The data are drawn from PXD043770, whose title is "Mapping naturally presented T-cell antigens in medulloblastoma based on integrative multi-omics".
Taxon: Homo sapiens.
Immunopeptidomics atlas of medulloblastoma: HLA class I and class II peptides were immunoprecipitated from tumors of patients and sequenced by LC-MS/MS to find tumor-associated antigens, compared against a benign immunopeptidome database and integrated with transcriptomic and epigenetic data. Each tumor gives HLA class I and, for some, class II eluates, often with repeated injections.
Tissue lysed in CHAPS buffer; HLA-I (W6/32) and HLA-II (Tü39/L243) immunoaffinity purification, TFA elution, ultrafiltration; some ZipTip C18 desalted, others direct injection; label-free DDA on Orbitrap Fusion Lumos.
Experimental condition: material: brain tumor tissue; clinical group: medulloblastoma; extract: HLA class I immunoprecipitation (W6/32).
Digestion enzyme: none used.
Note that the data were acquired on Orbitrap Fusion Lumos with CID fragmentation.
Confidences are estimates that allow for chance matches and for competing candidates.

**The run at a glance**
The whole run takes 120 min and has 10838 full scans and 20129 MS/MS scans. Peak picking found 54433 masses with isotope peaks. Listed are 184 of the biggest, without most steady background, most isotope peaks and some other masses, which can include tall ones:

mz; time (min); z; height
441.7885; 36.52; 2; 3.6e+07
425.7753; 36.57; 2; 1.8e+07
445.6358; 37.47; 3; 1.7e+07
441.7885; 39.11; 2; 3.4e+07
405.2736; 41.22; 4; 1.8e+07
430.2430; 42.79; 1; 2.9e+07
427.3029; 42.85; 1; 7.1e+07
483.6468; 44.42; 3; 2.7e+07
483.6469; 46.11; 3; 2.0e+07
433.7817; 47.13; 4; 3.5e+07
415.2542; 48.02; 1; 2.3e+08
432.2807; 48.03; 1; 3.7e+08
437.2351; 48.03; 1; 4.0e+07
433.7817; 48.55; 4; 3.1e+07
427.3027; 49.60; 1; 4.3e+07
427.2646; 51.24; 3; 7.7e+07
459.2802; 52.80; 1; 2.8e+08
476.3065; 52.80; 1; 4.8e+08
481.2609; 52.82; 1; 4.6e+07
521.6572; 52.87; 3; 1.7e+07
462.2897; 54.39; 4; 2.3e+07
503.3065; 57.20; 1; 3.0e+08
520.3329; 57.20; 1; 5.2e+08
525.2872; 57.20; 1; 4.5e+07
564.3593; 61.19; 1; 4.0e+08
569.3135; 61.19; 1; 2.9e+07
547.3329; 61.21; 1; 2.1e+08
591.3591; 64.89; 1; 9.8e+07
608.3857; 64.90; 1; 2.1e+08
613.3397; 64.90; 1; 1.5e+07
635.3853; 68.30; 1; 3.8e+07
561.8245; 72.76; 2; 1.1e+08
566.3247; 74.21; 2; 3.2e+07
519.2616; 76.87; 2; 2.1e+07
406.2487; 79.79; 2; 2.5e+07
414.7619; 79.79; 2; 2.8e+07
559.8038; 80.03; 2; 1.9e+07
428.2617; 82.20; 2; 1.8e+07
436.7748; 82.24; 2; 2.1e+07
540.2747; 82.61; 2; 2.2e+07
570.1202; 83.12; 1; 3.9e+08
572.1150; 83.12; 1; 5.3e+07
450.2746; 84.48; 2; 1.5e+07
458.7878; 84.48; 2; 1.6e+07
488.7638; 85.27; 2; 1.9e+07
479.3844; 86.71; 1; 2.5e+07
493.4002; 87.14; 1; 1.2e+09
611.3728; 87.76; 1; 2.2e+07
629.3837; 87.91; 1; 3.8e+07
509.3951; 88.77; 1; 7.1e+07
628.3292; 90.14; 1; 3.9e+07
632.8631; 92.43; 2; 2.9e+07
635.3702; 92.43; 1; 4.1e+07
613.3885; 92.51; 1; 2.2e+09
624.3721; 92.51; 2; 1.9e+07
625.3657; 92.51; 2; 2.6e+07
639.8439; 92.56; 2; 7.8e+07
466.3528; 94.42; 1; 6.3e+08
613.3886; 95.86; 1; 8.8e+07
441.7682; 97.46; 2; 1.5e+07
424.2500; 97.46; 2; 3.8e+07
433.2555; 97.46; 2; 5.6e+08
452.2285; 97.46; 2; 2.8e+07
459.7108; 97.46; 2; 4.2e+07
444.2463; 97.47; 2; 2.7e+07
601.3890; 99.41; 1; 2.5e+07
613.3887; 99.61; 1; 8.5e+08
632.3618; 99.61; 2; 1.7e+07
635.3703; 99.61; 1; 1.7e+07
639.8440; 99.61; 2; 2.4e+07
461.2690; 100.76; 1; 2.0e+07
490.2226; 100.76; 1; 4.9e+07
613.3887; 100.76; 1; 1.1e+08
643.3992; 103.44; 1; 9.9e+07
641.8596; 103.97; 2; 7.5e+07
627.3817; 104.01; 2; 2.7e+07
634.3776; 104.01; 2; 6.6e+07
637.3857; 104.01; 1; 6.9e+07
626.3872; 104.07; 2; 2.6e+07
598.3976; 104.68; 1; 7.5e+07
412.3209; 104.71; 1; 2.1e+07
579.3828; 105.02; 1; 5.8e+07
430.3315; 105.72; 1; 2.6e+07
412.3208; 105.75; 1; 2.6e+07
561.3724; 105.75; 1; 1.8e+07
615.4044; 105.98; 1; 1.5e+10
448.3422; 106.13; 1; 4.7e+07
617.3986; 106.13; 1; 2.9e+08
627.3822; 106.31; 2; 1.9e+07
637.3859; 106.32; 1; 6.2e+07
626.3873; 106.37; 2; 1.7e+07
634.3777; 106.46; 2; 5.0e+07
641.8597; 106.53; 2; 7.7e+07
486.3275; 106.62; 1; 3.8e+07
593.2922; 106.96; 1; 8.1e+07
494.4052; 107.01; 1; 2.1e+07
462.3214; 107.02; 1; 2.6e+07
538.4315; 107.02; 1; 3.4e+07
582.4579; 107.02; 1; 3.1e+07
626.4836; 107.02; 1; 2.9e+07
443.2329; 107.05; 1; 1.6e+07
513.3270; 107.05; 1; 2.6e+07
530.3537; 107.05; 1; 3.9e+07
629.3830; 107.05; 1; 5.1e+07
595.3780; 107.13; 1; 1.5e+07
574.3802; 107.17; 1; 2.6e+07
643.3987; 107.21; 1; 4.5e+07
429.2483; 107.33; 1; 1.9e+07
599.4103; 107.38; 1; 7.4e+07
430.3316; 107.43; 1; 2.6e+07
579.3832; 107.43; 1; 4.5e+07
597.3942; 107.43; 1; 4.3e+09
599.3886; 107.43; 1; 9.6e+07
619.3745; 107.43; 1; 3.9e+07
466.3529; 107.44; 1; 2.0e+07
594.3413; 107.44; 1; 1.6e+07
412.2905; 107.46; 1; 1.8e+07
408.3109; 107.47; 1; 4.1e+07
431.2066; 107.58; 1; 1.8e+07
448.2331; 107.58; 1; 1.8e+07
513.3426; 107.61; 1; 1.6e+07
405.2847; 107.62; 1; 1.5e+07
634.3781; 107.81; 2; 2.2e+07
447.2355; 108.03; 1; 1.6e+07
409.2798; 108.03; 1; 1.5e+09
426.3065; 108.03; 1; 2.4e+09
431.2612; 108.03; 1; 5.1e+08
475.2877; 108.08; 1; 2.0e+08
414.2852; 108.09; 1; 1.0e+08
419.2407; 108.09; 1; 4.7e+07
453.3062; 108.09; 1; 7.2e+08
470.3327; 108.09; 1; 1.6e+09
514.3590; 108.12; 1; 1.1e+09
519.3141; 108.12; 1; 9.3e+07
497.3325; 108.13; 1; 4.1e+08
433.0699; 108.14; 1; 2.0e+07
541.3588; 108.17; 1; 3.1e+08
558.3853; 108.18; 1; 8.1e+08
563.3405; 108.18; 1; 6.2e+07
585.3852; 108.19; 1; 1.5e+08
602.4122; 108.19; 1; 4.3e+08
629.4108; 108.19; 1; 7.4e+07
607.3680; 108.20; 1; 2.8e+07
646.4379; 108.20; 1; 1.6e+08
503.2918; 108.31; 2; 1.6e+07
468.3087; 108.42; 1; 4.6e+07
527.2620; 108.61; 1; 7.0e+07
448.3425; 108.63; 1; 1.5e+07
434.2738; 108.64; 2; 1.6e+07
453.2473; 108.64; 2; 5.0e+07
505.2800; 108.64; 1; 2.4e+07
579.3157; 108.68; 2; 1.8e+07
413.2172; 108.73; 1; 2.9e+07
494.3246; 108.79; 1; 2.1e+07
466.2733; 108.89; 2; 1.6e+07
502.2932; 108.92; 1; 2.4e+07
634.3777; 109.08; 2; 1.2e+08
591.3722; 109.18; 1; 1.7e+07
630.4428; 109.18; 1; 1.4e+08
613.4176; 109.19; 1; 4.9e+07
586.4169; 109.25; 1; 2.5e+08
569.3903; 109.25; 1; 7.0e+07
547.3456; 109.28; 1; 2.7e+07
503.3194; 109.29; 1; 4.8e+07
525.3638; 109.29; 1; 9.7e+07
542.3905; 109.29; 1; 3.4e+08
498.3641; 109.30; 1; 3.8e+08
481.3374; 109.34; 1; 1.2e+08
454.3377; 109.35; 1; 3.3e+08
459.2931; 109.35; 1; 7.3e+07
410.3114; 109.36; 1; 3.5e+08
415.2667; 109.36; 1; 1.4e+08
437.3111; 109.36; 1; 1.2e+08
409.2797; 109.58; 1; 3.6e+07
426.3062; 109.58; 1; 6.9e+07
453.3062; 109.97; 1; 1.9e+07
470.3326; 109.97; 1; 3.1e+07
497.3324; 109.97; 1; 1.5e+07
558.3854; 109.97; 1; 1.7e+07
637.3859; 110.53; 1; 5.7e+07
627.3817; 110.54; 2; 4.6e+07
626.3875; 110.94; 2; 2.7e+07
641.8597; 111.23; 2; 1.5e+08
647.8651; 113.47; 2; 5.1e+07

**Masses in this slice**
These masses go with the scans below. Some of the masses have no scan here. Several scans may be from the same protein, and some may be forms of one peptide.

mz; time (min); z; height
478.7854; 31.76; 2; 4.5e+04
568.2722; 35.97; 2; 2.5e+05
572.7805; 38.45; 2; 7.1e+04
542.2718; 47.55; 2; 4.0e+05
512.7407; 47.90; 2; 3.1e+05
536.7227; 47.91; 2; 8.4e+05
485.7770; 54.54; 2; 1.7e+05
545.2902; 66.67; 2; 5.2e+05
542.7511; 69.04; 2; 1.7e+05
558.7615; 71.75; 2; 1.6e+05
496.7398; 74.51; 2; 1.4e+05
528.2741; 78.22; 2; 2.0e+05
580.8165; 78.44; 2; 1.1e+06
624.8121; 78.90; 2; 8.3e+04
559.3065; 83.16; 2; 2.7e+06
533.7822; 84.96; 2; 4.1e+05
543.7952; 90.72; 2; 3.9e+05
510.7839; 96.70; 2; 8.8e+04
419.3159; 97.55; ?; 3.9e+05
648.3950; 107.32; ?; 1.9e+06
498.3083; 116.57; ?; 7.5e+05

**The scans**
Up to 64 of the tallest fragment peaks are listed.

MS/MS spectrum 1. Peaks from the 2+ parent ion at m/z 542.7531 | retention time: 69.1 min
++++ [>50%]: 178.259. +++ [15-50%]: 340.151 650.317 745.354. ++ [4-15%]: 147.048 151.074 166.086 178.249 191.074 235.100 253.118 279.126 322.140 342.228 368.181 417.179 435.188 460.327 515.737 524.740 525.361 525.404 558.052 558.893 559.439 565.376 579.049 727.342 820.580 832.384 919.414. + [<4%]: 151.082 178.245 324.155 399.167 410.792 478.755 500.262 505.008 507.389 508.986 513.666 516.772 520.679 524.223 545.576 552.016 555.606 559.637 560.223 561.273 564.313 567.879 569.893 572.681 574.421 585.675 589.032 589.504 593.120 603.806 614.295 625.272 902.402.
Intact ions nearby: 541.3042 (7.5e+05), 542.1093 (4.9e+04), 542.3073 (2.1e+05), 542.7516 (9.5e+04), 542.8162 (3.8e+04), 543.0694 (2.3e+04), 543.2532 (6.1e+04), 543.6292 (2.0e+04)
Peptide call: EASFPNVSSF - fairly high, 90%
From: Prolyl endopeptidase-like (PREPL, Q4J6C6)
Peak assignments: 166.086 y1 | 253.118 y2 | 322.140 y3-H2O | 340.151 y3 | 417.179 b4-H2O | 435.188 b4 | 650.317 y6 | 727.342 b7-H2O | 745.354 b7 | 832.384 b8 | 919.414 b9

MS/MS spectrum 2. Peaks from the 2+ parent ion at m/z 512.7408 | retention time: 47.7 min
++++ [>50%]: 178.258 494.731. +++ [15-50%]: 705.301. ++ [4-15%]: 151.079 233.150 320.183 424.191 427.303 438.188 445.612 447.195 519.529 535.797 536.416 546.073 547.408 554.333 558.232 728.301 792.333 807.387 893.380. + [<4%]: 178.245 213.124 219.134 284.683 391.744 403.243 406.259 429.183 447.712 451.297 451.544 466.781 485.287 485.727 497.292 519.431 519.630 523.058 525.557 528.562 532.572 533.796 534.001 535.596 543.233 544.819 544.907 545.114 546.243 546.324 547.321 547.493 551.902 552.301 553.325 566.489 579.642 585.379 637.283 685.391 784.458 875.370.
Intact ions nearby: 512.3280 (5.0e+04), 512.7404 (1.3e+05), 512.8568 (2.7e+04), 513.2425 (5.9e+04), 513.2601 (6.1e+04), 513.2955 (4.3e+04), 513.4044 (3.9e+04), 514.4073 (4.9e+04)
Peptide call: GHYEAFSTL - fairly high, 90%
From: Chondroitin sulfate proteoglycan 4 (CSPG4, Q6UVK1)
Peak assignments: 233.150 y2 | 320.183 y3 | 438.188 b8-H2O^2+ | 447.195 b8^2+ | 558.232 b5 | 705.301 b6 | 792.333 b7 | 875.370 b8-H2O | 893.380 b8

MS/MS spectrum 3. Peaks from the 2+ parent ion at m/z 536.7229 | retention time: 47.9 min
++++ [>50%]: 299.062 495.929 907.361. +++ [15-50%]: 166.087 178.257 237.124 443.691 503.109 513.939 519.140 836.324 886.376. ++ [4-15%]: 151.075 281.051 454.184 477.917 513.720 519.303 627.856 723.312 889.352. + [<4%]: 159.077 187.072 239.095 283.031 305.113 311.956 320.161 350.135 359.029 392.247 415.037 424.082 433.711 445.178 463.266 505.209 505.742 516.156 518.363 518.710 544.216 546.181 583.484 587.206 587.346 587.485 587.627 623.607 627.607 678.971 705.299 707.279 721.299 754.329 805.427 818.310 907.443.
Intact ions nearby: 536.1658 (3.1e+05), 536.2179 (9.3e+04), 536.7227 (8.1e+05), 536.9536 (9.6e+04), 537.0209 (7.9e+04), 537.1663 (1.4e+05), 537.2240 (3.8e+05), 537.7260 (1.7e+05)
Peptide call: DAYGHYEAF - high, 99%
From: Chondroitin sulfate proteoglycan 4 (CSPG4, Q6UVK1)
Peak assignments: 159.077 a2 | 166.087 y1 | 187.072 b2 | 237.124 y2 | 350.135 b3 | 443.691 y7^2+ | 445.178 b8-H2O^2+ | 454.184 b8^2+ | 544.216 b5 | 705.299 y6-H2O | 707.279 b6 | 723.312 y6 | 818.310 b7-H2O | 836.324 b7 | 886.376 y7 | 889.352 b8-H2O | 907.361 b8

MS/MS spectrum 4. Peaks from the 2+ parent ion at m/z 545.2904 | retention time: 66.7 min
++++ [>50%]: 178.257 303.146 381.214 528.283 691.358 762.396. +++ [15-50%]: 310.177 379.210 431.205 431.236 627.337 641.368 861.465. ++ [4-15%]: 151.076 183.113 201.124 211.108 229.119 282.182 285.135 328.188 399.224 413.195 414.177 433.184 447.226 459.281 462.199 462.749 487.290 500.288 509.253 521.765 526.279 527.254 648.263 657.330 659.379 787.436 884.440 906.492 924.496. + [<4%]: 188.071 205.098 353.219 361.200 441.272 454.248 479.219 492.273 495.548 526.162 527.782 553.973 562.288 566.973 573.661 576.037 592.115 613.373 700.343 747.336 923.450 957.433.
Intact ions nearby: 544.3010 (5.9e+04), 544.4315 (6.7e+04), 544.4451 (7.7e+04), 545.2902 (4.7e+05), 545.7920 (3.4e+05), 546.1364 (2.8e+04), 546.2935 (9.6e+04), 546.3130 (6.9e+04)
Peptide call: EVVAFIQHF - high, 99%
From: Intermembrane lipid transfer protein VPS13D (VPS13D, Q5THJ4)
Peak assignments: 201.124 a2 | 211.108 b2-H2O | 229.119 b2 | 285.135 y2-H2O | 303.146 y2 | 310.177 b3-H2O | 328.188 b3 | 379.210 internal IQH | 381.214 b4-H2O | 399.224 b4 | 413.195 y3-H2O | 414.177 y3-NH3 | 431.205 y3 | 431.236 y7^2+ | 462.749 b8^2+ | 526.279 y4-H2O | 528.283 b5-H2O | 641.368 b6-H2O | 659.379 b6 | 691.358 y5 | 762.396 y6 | 787.436 b7 | 861.465 y7 | 906.492 b8-H2O | 924.496 b8

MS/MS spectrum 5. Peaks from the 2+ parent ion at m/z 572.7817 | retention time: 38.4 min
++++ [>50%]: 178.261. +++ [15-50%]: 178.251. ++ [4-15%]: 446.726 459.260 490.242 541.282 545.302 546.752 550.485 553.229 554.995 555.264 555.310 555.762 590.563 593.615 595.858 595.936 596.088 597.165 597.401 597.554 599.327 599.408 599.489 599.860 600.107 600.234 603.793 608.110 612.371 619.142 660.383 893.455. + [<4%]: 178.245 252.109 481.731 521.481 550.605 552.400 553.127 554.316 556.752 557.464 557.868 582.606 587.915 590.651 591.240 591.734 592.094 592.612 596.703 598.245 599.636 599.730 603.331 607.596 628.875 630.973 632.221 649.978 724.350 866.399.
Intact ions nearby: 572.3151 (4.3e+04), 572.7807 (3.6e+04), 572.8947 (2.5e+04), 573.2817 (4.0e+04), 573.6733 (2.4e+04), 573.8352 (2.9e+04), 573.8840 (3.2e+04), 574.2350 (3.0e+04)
Peptide call: NHYILHNSF - medium, 70%; none of these - very low, 30%
From: Protein mono-ADP-ribosyltransferase TIPARP (TIPARP, Q7Z3E1), if the peptide is right
Peak assignments: 252.109 b2 | 446.726 b7^2+ | 481.731 b8-NH3^2+ | 490.242 b8^2+ | 893.455 y7

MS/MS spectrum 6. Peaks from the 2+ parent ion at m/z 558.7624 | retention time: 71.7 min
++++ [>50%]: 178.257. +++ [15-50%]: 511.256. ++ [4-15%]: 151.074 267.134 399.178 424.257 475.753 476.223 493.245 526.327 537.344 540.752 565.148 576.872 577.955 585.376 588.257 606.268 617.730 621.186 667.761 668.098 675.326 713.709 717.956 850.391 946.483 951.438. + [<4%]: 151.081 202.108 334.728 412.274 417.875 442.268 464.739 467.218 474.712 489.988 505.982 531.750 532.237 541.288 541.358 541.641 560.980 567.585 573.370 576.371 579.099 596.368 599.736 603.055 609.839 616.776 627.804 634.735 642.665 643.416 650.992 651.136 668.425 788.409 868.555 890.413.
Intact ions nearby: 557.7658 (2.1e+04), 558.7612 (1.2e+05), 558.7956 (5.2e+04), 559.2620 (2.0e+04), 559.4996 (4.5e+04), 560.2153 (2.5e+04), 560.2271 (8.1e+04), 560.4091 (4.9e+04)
Peptide call: AHFSYPFTF - fairly high, 90%
From: Tectonic-like complex member MKS1 (MKS1, Q9NXB0)
Peak assignments: 267.134 y2 | 467.218 b8-H2O^2+ | 476.223 b8^2+ | 493.245 y4-H2O | 511.256 y4 | 588.257 b5-H2O | 606.268 b5 | 850.391 b7 | 890.413 y7-H2O | 951.438 b8
Probably co-isolated: GIGTLIYGHW (2+, m/z 558.80): 399.178 y3 | 442.268 b5 | 675.326 y5 | 788.409 y6 | 946.483 y8

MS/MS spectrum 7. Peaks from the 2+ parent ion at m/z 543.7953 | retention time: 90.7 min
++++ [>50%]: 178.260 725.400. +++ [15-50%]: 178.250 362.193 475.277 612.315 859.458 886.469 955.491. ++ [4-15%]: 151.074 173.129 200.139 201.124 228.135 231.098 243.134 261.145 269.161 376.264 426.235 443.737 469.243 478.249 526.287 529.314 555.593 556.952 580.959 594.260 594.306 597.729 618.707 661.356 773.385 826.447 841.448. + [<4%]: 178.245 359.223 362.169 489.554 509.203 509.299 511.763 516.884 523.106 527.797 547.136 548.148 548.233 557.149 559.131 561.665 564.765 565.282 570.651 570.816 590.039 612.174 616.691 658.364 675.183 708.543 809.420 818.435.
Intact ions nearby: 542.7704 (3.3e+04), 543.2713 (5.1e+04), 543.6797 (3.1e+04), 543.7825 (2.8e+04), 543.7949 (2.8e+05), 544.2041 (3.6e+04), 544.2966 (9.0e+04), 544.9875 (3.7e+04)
Peptide call: NIPTWLTEL - high, 99%
From: E3 ubiquitin-protein ligase TRIP12 (TRIP12, Q14669)
Peak assignments: 200.139 a2 | 228.135 b2 | 231.098 internal TE | 243.134 y2-H2O | 261.145 y2 | 362.193 y3 | 426.235 b4 | 475.277 y4 | 594.306 b5-H2O | 612.315 b5 | 661.356 y5 | 725.400 b6 | 809.420 b7-NH3 | 826.447 b7 | 841.448 y7-H2O | 859.458 y7 | 955.491 b8
Probably co-isolated: SIIDEFLHI (2+, m/z 543.80): 201.124 b2 | 269.161 y2 | 529.314 y4 | 773.385 y6 | 818.435 b7 | 886.469 y7

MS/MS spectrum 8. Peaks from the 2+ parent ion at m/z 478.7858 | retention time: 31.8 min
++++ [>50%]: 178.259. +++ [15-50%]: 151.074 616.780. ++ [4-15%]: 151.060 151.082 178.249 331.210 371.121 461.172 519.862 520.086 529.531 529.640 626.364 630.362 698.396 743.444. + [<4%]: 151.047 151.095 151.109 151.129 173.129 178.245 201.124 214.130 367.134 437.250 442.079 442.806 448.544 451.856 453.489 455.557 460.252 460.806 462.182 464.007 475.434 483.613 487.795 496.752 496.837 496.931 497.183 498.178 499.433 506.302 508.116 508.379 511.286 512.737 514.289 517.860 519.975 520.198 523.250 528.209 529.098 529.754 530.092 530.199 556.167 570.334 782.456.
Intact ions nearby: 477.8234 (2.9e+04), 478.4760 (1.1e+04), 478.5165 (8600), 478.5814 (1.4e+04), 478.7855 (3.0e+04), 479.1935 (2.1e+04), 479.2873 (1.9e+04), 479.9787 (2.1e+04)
Peptide call: GRLGLEVGR - fairly high, 90%
From: Chondroitin sulfate proteoglycan 4 (CSPG4, Q6UVK1)
Peak assignments: 214.130 b2 | 331.210 y3 | 460.252 y4 | 626.364 b6 | 630.362 y6 | 743.444 y7 | 782.456 b8

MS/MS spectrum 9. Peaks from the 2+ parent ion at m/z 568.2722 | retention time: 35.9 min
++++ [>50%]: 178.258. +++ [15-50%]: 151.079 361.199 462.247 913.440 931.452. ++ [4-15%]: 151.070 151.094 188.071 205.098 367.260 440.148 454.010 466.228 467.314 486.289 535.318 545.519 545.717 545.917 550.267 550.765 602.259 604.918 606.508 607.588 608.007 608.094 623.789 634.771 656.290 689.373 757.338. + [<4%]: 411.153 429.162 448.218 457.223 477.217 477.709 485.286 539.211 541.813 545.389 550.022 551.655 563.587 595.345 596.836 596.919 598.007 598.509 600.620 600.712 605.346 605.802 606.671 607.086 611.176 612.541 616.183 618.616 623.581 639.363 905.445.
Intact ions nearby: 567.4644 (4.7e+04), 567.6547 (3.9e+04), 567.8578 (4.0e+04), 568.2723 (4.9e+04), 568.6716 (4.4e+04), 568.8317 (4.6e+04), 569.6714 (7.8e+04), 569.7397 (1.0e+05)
Peptide call: ETSEQVTRW - high, 99%
From: GA-binding protein alpha chain (GABPA, Q06546)
Peak assignments: 205.098 y1 | 361.199 y2 | 429.162 b4-H2O | 457.223 b8-H2O^2+ | 462.247 y3 | 466.228 b8^2+ | 485.286 internal QVTR | 656.290 b6-H2O | 689.373 y5 | 757.338 b7-H2O | 905.445 y7 | 913.440 b8-H2O | 931.452 b8

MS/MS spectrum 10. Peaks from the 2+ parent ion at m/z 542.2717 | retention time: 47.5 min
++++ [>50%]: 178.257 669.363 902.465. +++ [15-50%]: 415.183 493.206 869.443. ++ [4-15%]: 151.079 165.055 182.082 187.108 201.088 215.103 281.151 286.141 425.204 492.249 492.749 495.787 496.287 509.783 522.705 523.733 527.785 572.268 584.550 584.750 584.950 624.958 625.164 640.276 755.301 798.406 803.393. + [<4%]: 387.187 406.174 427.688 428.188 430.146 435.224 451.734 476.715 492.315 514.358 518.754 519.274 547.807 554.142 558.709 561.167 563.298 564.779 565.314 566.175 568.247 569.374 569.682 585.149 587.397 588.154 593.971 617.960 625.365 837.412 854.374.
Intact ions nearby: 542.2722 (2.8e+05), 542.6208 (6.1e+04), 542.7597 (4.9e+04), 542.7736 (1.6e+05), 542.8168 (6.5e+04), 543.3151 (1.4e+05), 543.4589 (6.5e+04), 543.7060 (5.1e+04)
Peptide call: DVAEPYKVY - high, 99%
From: Interferon regulatory factor 9 (IRF9, Q00978)
Peak assignments: 182.082 y1 | 187.108 a2 | 201.088 internal AE | 215.103 b2 | 281.151 y2 | 286.141 b3 | 387.187 a4 | 415.183 b4 | 435.224 y7^2+ | 451.734 b8^2+ | 669.363 y5 | 798.406 y6 | 803.393 b7 | 869.443 y7 | 902.465 b8
Probably co-isolated: EVVDFSSHY (2+, m/z 541.74): 406.174 y3 | 493.206 y4 | 640.276 y5 | 755.301 y6 | 854.374 y7

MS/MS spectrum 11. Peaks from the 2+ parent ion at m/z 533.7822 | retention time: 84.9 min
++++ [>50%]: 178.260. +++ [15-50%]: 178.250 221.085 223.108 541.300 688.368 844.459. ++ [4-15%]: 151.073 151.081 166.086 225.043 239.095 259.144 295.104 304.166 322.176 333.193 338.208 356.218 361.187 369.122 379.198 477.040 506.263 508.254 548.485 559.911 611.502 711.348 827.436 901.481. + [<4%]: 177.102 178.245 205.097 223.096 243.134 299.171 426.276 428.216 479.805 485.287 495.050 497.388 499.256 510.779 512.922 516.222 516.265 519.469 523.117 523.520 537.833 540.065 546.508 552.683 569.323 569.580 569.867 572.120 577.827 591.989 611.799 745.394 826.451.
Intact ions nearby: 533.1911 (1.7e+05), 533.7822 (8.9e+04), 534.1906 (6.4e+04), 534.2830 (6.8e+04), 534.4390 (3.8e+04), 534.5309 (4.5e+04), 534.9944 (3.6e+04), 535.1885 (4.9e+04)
Peptide call: ELIGQFGVGF - high, 99%
From: Endoplasmin (HSP90B1, P14625)
Peak assignments: 166.086 y1 | 205.097 y2-H2O | 223.108 y2 | 243.134 b2 | 299.171 internal IGQ | 304.166 y3-H2O | 322.176 y3 | 338.208 b3-H2O | 356.218 b3 | 361.187 y4-H2O | 379.198 y4 | 541.300 b5 | 688.368 b6 | 711.348 y7 | 745.394 b7 | 826.451 b8-H2O | 827.436 b8-NH3 | 844.459 b8 | 901.481 b9

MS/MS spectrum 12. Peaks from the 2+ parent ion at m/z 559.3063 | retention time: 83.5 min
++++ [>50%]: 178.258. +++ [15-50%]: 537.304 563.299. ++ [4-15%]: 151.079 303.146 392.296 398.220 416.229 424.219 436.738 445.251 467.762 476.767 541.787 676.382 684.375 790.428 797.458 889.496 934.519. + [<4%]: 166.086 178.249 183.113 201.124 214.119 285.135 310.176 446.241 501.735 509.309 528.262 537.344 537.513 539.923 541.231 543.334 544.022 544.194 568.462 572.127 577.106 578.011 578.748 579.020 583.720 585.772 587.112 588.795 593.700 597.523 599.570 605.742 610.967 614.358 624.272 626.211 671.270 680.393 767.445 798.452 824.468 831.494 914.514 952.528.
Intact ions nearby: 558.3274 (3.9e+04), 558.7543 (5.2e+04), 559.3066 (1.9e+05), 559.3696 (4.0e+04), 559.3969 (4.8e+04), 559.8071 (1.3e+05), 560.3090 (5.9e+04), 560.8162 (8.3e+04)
Peptide call: EVVNLFLHF - high, 99%
From: BTB/POZ domain-containing protein 1 (BTBD1, Q9H0C5)
Peak assignments: 166.086 y1 | 201.124 a2 | 214.119 internal VN | 285.135 y2-H2O | 303.146 y2 | 310.176 b3-H2O | 398.220 y3-H2O | 416.229 y3 | 424.219 b4-H2O | 436.738 y7-NH3^2+ | 445.251 y7^2+ | 467.762 b8-H2O^2+ | 476.767 b8^2+ | 537.304 b5-H2O | 563.299 y4 | 676.382 y5 | 684.375 b6-H2O | 790.428 y6 | 797.458 b7-H2O | 889.496 y7 | 934.519 b8-H2O | 952.528 b8

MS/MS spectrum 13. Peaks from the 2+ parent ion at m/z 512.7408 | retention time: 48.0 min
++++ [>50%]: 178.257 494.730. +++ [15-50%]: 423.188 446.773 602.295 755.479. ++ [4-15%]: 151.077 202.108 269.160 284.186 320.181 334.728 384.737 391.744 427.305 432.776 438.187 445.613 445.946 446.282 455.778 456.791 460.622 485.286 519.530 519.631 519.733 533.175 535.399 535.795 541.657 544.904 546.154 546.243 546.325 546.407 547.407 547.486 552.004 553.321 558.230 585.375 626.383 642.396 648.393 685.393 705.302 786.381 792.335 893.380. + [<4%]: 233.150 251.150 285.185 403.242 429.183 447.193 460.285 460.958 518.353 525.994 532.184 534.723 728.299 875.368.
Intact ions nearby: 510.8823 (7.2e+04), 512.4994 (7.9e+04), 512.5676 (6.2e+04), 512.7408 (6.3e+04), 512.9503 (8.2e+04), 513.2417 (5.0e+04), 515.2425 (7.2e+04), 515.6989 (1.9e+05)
Same precursor as scan 2 and at about the same time. The peaks in common include scan 2's b5, b6, b7, b8, b8^2+, y2 and y3.
Peptide call: GHYEAFSTL - fairly high, 90%
From: Chondroitin sulfate proteoglycan 4 (CSPG4, Q6UVK1)
Peak assignments: 233.150 y2 | 320.181 y3 | 438.187 b8-H2O^2+ | 447.193 b8^2+ | 558.230 b5 | 705.302 b6 | 792.335 b7 | 875.368 b8-H2O | 893.380 b8

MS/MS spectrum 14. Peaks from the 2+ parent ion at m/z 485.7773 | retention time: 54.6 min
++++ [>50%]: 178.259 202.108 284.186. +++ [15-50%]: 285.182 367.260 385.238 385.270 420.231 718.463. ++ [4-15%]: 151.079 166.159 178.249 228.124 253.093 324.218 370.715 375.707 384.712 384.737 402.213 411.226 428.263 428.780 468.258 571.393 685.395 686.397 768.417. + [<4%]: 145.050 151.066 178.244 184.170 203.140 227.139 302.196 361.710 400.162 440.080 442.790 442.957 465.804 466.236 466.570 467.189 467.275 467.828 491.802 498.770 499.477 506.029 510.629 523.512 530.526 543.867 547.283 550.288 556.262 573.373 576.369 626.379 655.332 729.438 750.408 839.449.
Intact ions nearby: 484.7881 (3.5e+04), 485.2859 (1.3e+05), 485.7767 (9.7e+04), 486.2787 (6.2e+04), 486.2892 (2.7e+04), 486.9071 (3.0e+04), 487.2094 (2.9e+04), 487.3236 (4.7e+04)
Peptide call: DHFRVLAL - high, 99%
From: Chondroitin sulfate proteoglycan 4 (CSPG4, Q6UVK1)
Peak assignments: 203.140 y2 | 253.093 b2 | 375.707 b6-H2O^2+ | 384.712 b6^2+ | 400.162 b3 | 411.226 b7-H2O^2+ | 420.231 b7^2+ | 428.263 y7^2+ | 556.262 b4 | 571.393 y5 | 655.332 b5 | 718.463 y6 | 750.408 b6-H2O | 768.417 b6 | 839.449 b7

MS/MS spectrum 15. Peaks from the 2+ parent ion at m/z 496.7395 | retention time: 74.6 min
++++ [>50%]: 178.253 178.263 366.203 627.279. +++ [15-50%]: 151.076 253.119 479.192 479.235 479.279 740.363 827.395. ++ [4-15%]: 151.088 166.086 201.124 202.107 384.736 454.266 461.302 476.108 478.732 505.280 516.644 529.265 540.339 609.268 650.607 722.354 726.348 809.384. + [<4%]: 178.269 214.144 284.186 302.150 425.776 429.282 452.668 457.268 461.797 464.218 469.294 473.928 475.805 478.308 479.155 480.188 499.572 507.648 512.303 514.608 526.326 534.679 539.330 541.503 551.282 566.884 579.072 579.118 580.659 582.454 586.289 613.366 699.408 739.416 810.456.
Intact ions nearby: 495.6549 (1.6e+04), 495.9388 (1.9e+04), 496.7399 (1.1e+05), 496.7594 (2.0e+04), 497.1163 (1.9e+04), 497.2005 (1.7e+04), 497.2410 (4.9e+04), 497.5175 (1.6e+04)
Peptide call: FTASGYLSF - high, 99%
From: Membrane protein MLC1 (MLC1, Q15049)
Peak assignments: 166.086 y1 | 201.124 internal LS | 253.119 y2 | 302.150 b3-H2O | 366.203 y3 | 464.218 b5 | 529.265 y4 | 586.289 y5 | 609.268 b6-H2O | 627.279 b6 | 722.354 b7-H2O | 726.348 y7-H2O | 740.363 b7 | 809.384 b8-H2O | 827.395 b8

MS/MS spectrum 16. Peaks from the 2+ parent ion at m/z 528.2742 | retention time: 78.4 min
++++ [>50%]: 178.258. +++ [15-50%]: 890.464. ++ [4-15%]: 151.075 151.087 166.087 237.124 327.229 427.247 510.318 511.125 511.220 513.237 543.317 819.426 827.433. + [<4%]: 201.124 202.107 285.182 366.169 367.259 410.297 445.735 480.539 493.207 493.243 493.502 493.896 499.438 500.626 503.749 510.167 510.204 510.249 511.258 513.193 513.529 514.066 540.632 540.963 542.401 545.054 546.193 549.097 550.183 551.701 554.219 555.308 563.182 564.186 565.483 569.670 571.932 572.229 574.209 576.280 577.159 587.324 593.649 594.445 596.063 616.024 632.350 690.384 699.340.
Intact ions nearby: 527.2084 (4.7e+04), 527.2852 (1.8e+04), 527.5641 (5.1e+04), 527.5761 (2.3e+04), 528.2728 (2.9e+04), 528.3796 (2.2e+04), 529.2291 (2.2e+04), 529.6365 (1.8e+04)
Peptide call: DIKSVFEAF - high, 99%
From: Poly(U)-binding-splicing factor PUF60 (PUF60, Q9UHX1)
Peak assignments: 166.087 y1 | 201.124 a2 | 237.124 y2 | 366.169 y3 | 445.735 b8^2+ | 513.237 y4 | 543.317 b5 | 690.384 b6 | 699.340 y6 | 819.426 b7 | 827.433 y7 | 890.464 b8

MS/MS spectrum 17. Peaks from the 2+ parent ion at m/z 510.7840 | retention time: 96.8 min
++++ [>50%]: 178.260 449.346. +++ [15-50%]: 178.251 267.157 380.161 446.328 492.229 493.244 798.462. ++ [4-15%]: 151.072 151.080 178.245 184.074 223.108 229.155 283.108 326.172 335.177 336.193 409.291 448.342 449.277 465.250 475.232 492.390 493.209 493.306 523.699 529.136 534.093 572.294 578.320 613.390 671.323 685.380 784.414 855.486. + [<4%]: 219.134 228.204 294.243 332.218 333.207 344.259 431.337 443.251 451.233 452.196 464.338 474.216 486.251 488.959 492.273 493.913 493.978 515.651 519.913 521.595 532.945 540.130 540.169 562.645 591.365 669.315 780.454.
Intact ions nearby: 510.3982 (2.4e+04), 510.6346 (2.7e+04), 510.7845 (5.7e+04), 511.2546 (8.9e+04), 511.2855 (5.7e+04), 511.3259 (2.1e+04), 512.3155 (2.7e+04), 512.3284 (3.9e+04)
Peptide call: ETIVELIGF - high, 99%
From: Intermembrane lipid transfer protein VPS13D (VPS13D, Q5THJ4)
Peak assignments: 223.108 y2 | 326.172 b3-H2O | 336.193 y3 | 443.251 b4 | 449.277 y4 | 572.294 b5 | 578.320 y5 | 685.380 b6 | 780.454 b7-H2O | 798.462 b7 | 855.486 b8

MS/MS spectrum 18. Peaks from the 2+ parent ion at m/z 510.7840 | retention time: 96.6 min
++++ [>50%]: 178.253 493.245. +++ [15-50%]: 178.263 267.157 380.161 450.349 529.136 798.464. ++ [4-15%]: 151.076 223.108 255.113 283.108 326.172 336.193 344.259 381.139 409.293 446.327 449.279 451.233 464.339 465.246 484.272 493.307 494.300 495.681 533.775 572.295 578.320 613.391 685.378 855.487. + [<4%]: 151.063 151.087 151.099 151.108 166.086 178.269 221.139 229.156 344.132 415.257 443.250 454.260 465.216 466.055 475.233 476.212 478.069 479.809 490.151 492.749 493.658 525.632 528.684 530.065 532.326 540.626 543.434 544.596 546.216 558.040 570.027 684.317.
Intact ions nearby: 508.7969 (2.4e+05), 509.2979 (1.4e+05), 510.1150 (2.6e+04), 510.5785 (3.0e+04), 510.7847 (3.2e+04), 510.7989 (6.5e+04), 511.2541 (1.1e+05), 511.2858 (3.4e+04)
Same precursor as scan 17 and at about the same time. Recurring here: that scan's b5, b6, b7, b8, y2, y3, y4 and y5.
Peptide call: ETIVELIGF - high, 99%
From: Intermembrane lipid transfer protein VPS13D (VPS13D, Q5THJ4)
Peak assignments: 166.086 y1 | 223.108 y2 | 326.172 b3-H2O | 336.193 y3 | 415.257 a4 | 443.250 b4 | 449.279 y4 | 572.295 b5 | 578.320 y5 | 685.378 b6 | 798.464 b7 | 855.487 b8

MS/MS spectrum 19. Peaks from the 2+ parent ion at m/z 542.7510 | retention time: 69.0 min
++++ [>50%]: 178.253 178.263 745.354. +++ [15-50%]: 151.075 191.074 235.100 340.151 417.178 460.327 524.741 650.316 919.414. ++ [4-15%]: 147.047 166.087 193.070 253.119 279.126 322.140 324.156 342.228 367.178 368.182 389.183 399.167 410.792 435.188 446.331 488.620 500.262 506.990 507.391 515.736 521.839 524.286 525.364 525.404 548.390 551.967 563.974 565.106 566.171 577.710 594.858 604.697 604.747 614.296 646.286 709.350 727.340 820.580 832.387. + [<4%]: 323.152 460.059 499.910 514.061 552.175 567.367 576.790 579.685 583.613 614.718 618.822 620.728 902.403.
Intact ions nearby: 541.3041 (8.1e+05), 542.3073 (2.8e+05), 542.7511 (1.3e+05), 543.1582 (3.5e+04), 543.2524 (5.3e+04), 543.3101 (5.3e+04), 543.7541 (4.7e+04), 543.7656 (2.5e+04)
Same precursor as scan 1 and at about the same time. Recurring here: scan 1's b4, b7, b8, b9, y1, y2, y3 and y6.
Peptide call: EASFPNVSSF - high, 99%
From: Prolyl endopeptidase-like (PREPL, Q4J6C6)
Peak assignments: 166.087 y1 | 253.119 y2 | 322.140 y3-H2O | 340.151 y3 | 417.178 b4-H2O | 435.188 b4 | 646.286 b6 | 650.316 y6 | 727.340 b7-H2O | 745.354 b7 | 832.387 b8 | 919.414 b9

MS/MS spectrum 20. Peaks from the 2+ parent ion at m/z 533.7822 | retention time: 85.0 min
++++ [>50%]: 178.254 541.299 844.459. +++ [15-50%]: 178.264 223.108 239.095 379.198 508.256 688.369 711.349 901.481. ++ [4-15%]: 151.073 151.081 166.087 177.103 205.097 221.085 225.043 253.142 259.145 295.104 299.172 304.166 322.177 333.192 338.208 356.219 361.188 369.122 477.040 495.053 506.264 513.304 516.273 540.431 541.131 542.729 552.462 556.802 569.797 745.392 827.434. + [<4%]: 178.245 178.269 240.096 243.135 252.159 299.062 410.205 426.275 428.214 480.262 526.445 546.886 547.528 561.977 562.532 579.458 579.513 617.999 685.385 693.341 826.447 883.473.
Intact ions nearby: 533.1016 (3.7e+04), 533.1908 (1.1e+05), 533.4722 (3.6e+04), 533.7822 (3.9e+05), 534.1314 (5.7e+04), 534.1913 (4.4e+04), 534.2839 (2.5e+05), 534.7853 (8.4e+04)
The same precursor as scan 11 and at about the same time. Recurring here: scan 11's b7, b8, b9, y1, y2, y3, y4 and y7.
Peptide call: ELIGQFGVGF - high, 99%
From: Endoplasmin (HSP90B1, P14625)
Peak assignments: 166.087 y1 | 205.097 y2-H2O | 223.108 y2 | 243.135 b2 | 299.172 internal IGQ | 304.166 y3-H2O | 322.177 y3 | 338.208 b3-H2O | 356.219 b3 | 361.188 y4-H2O | 379.198 y4 | 513.304 a5 | 541.299 b5 | 688.369 b6 | 711.349 y7 | 745.392 b7 | 826.447 b8-H2O | 827.434 b8-NH3 | 844.459 b8 | 883.473 b9-H2O | 901.481 b9

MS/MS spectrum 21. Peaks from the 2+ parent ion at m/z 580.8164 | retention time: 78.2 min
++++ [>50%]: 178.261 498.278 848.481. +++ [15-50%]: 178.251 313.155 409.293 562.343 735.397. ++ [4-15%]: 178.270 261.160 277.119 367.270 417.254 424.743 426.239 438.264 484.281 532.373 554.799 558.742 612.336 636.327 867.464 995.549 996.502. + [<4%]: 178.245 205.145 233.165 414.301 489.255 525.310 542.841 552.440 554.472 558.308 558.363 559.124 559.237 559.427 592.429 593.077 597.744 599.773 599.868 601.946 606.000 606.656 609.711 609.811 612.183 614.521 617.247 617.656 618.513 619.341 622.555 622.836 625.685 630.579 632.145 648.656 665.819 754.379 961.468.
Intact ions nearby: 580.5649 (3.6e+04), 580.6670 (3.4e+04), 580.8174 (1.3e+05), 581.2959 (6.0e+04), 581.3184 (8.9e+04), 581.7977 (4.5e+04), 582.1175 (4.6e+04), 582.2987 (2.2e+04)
Peptide call: THHLFVIFF - high, 99%
From: NADPH oxidase 2 (CYBB, P04839)
Peak assignments: 233.165 internal LF-CO | 261.160 internal LF | 313.155 y2 | 424.743 b7^2+ | 426.239 y3 | 489.255 b4 | 498.278 b8^2+ | 525.310 y4 | 636.327 b5 | 735.397 b6 | 848.481 b7 | 995.549 b8

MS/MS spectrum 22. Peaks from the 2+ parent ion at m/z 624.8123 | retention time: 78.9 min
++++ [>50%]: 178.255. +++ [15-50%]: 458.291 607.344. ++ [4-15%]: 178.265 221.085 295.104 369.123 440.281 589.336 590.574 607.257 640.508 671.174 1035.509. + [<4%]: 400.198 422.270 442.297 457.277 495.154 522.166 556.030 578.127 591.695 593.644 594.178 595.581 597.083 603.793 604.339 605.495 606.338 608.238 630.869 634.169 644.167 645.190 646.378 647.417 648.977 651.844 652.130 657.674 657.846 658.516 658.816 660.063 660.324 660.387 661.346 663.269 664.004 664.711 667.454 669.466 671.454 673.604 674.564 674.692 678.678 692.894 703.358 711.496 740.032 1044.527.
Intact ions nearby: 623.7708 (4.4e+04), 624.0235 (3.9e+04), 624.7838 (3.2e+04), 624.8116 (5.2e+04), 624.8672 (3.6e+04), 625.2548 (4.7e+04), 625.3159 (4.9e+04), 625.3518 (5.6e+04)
Peptide call: NVFNATFHIW - fairly high, 90%
From: Beclin-1 (BECN1, Q14457)
Peak assignments: 703.358 y5 | 1035.509 y8 | 1044.527 b9

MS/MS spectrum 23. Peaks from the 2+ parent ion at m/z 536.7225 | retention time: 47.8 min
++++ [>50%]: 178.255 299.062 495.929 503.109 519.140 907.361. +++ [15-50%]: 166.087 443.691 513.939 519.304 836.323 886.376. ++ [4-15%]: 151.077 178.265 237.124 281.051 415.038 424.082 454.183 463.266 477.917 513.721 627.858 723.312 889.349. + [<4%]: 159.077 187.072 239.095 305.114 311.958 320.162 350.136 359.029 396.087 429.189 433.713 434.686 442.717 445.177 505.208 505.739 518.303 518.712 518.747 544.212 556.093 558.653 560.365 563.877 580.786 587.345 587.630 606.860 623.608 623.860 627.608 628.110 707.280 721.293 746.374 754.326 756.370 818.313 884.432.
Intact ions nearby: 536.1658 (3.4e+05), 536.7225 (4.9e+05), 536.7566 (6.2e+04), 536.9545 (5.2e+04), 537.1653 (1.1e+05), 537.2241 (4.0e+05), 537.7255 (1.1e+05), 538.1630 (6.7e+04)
The same precursor as scan 3 and at about the same time. Recurring here: scan 3's b7, b8, b8^2+, y1, y2, y6, y7 and y7^2+.
Peptide call: DAYGHYEAF - high, 99%
From: Chondroitin sulfate proteoglycan 4 (CSPG4, Q6UVK1)
Peak assignments: 159.077 a2 | 166.087 y1 | 187.072 b2 | 237.124 y2 | 350.136 b3 | 429.189 internal AYGH | 434.686 y7-H2O^2+ | 443.691 y7^2+ | 445.177 b8-H2O^2+ | 454.183 b8^2+ | 544.212 b5 | 707.280 b6 | 723.312 y6 | 818.313 b7-H2O | 836.323 b7 | 886.376 y7 | 889.349 b8-H2O | 907.361 b8

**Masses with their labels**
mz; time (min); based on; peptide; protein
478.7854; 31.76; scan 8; GRLGLEVGR; CSPG4
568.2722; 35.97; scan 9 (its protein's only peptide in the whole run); ETSEQVTRW; GABPA (rests on one peptide)
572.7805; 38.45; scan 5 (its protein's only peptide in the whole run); NHYILHNSF (uncertain); TIPARP, if the peptide is right (rests on one peptide)
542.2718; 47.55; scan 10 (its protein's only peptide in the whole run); DVAEPYKVY; IRF9 (rests on one peptide)
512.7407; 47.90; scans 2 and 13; GHYEAFSTL; CSPG4
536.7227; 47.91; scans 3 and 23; DAYGHYEAF; CSPG4
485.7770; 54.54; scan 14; DHFRVLAL; CSPG4
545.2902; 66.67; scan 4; EVVAFIQHF; VPS13D
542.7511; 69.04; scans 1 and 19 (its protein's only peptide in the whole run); EASFPNVSSF; PREPL (rests on one peptide)
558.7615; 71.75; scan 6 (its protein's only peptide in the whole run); AHFSYPFTF; MKS1 (rests on one peptide)
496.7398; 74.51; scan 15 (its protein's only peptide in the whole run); FTASGYLSF; MLC1 (rests on one peptide)
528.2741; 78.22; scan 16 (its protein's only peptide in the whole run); DIKSVFEAF; PUF60 (rests on one peptide)
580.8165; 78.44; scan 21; THHLFVIFF; CYBB
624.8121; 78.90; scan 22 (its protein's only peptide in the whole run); NVFNATFHIW; BECN1 (rests on one peptide)
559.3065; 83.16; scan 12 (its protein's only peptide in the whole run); EVVNLFLHF; BTBD1 (rests on one peptide)
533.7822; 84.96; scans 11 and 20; ELIGQFGVGF; HSP90B1
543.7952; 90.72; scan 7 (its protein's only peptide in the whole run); NIPTWLTEL; TRIP12 (rests on one peptide)
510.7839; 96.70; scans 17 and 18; ETIVELIGF; VPS13D
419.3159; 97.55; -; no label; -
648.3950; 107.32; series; likely a PEG-type polymer or detergent, in a series 44.026 Da apart in neutral mass; -
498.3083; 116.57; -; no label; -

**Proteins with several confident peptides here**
- Scans 2, 3, 8, 13, 14 and 23: 4 peptides of Chondroitin sulfate proteoglycan 4 (CSPG4, Q6UVK1). These scans cover residues 390-401, 2022-2029 and 2121-2129 of its 2322 residues.
- Scans 4, 17 and 18: 2 peptides of Intermembrane lipid transfer protein VPS13D (VPS13D, Q5THJ4). These scans cover residues 1117-1125 and 1985-1993 of its 4388 residues.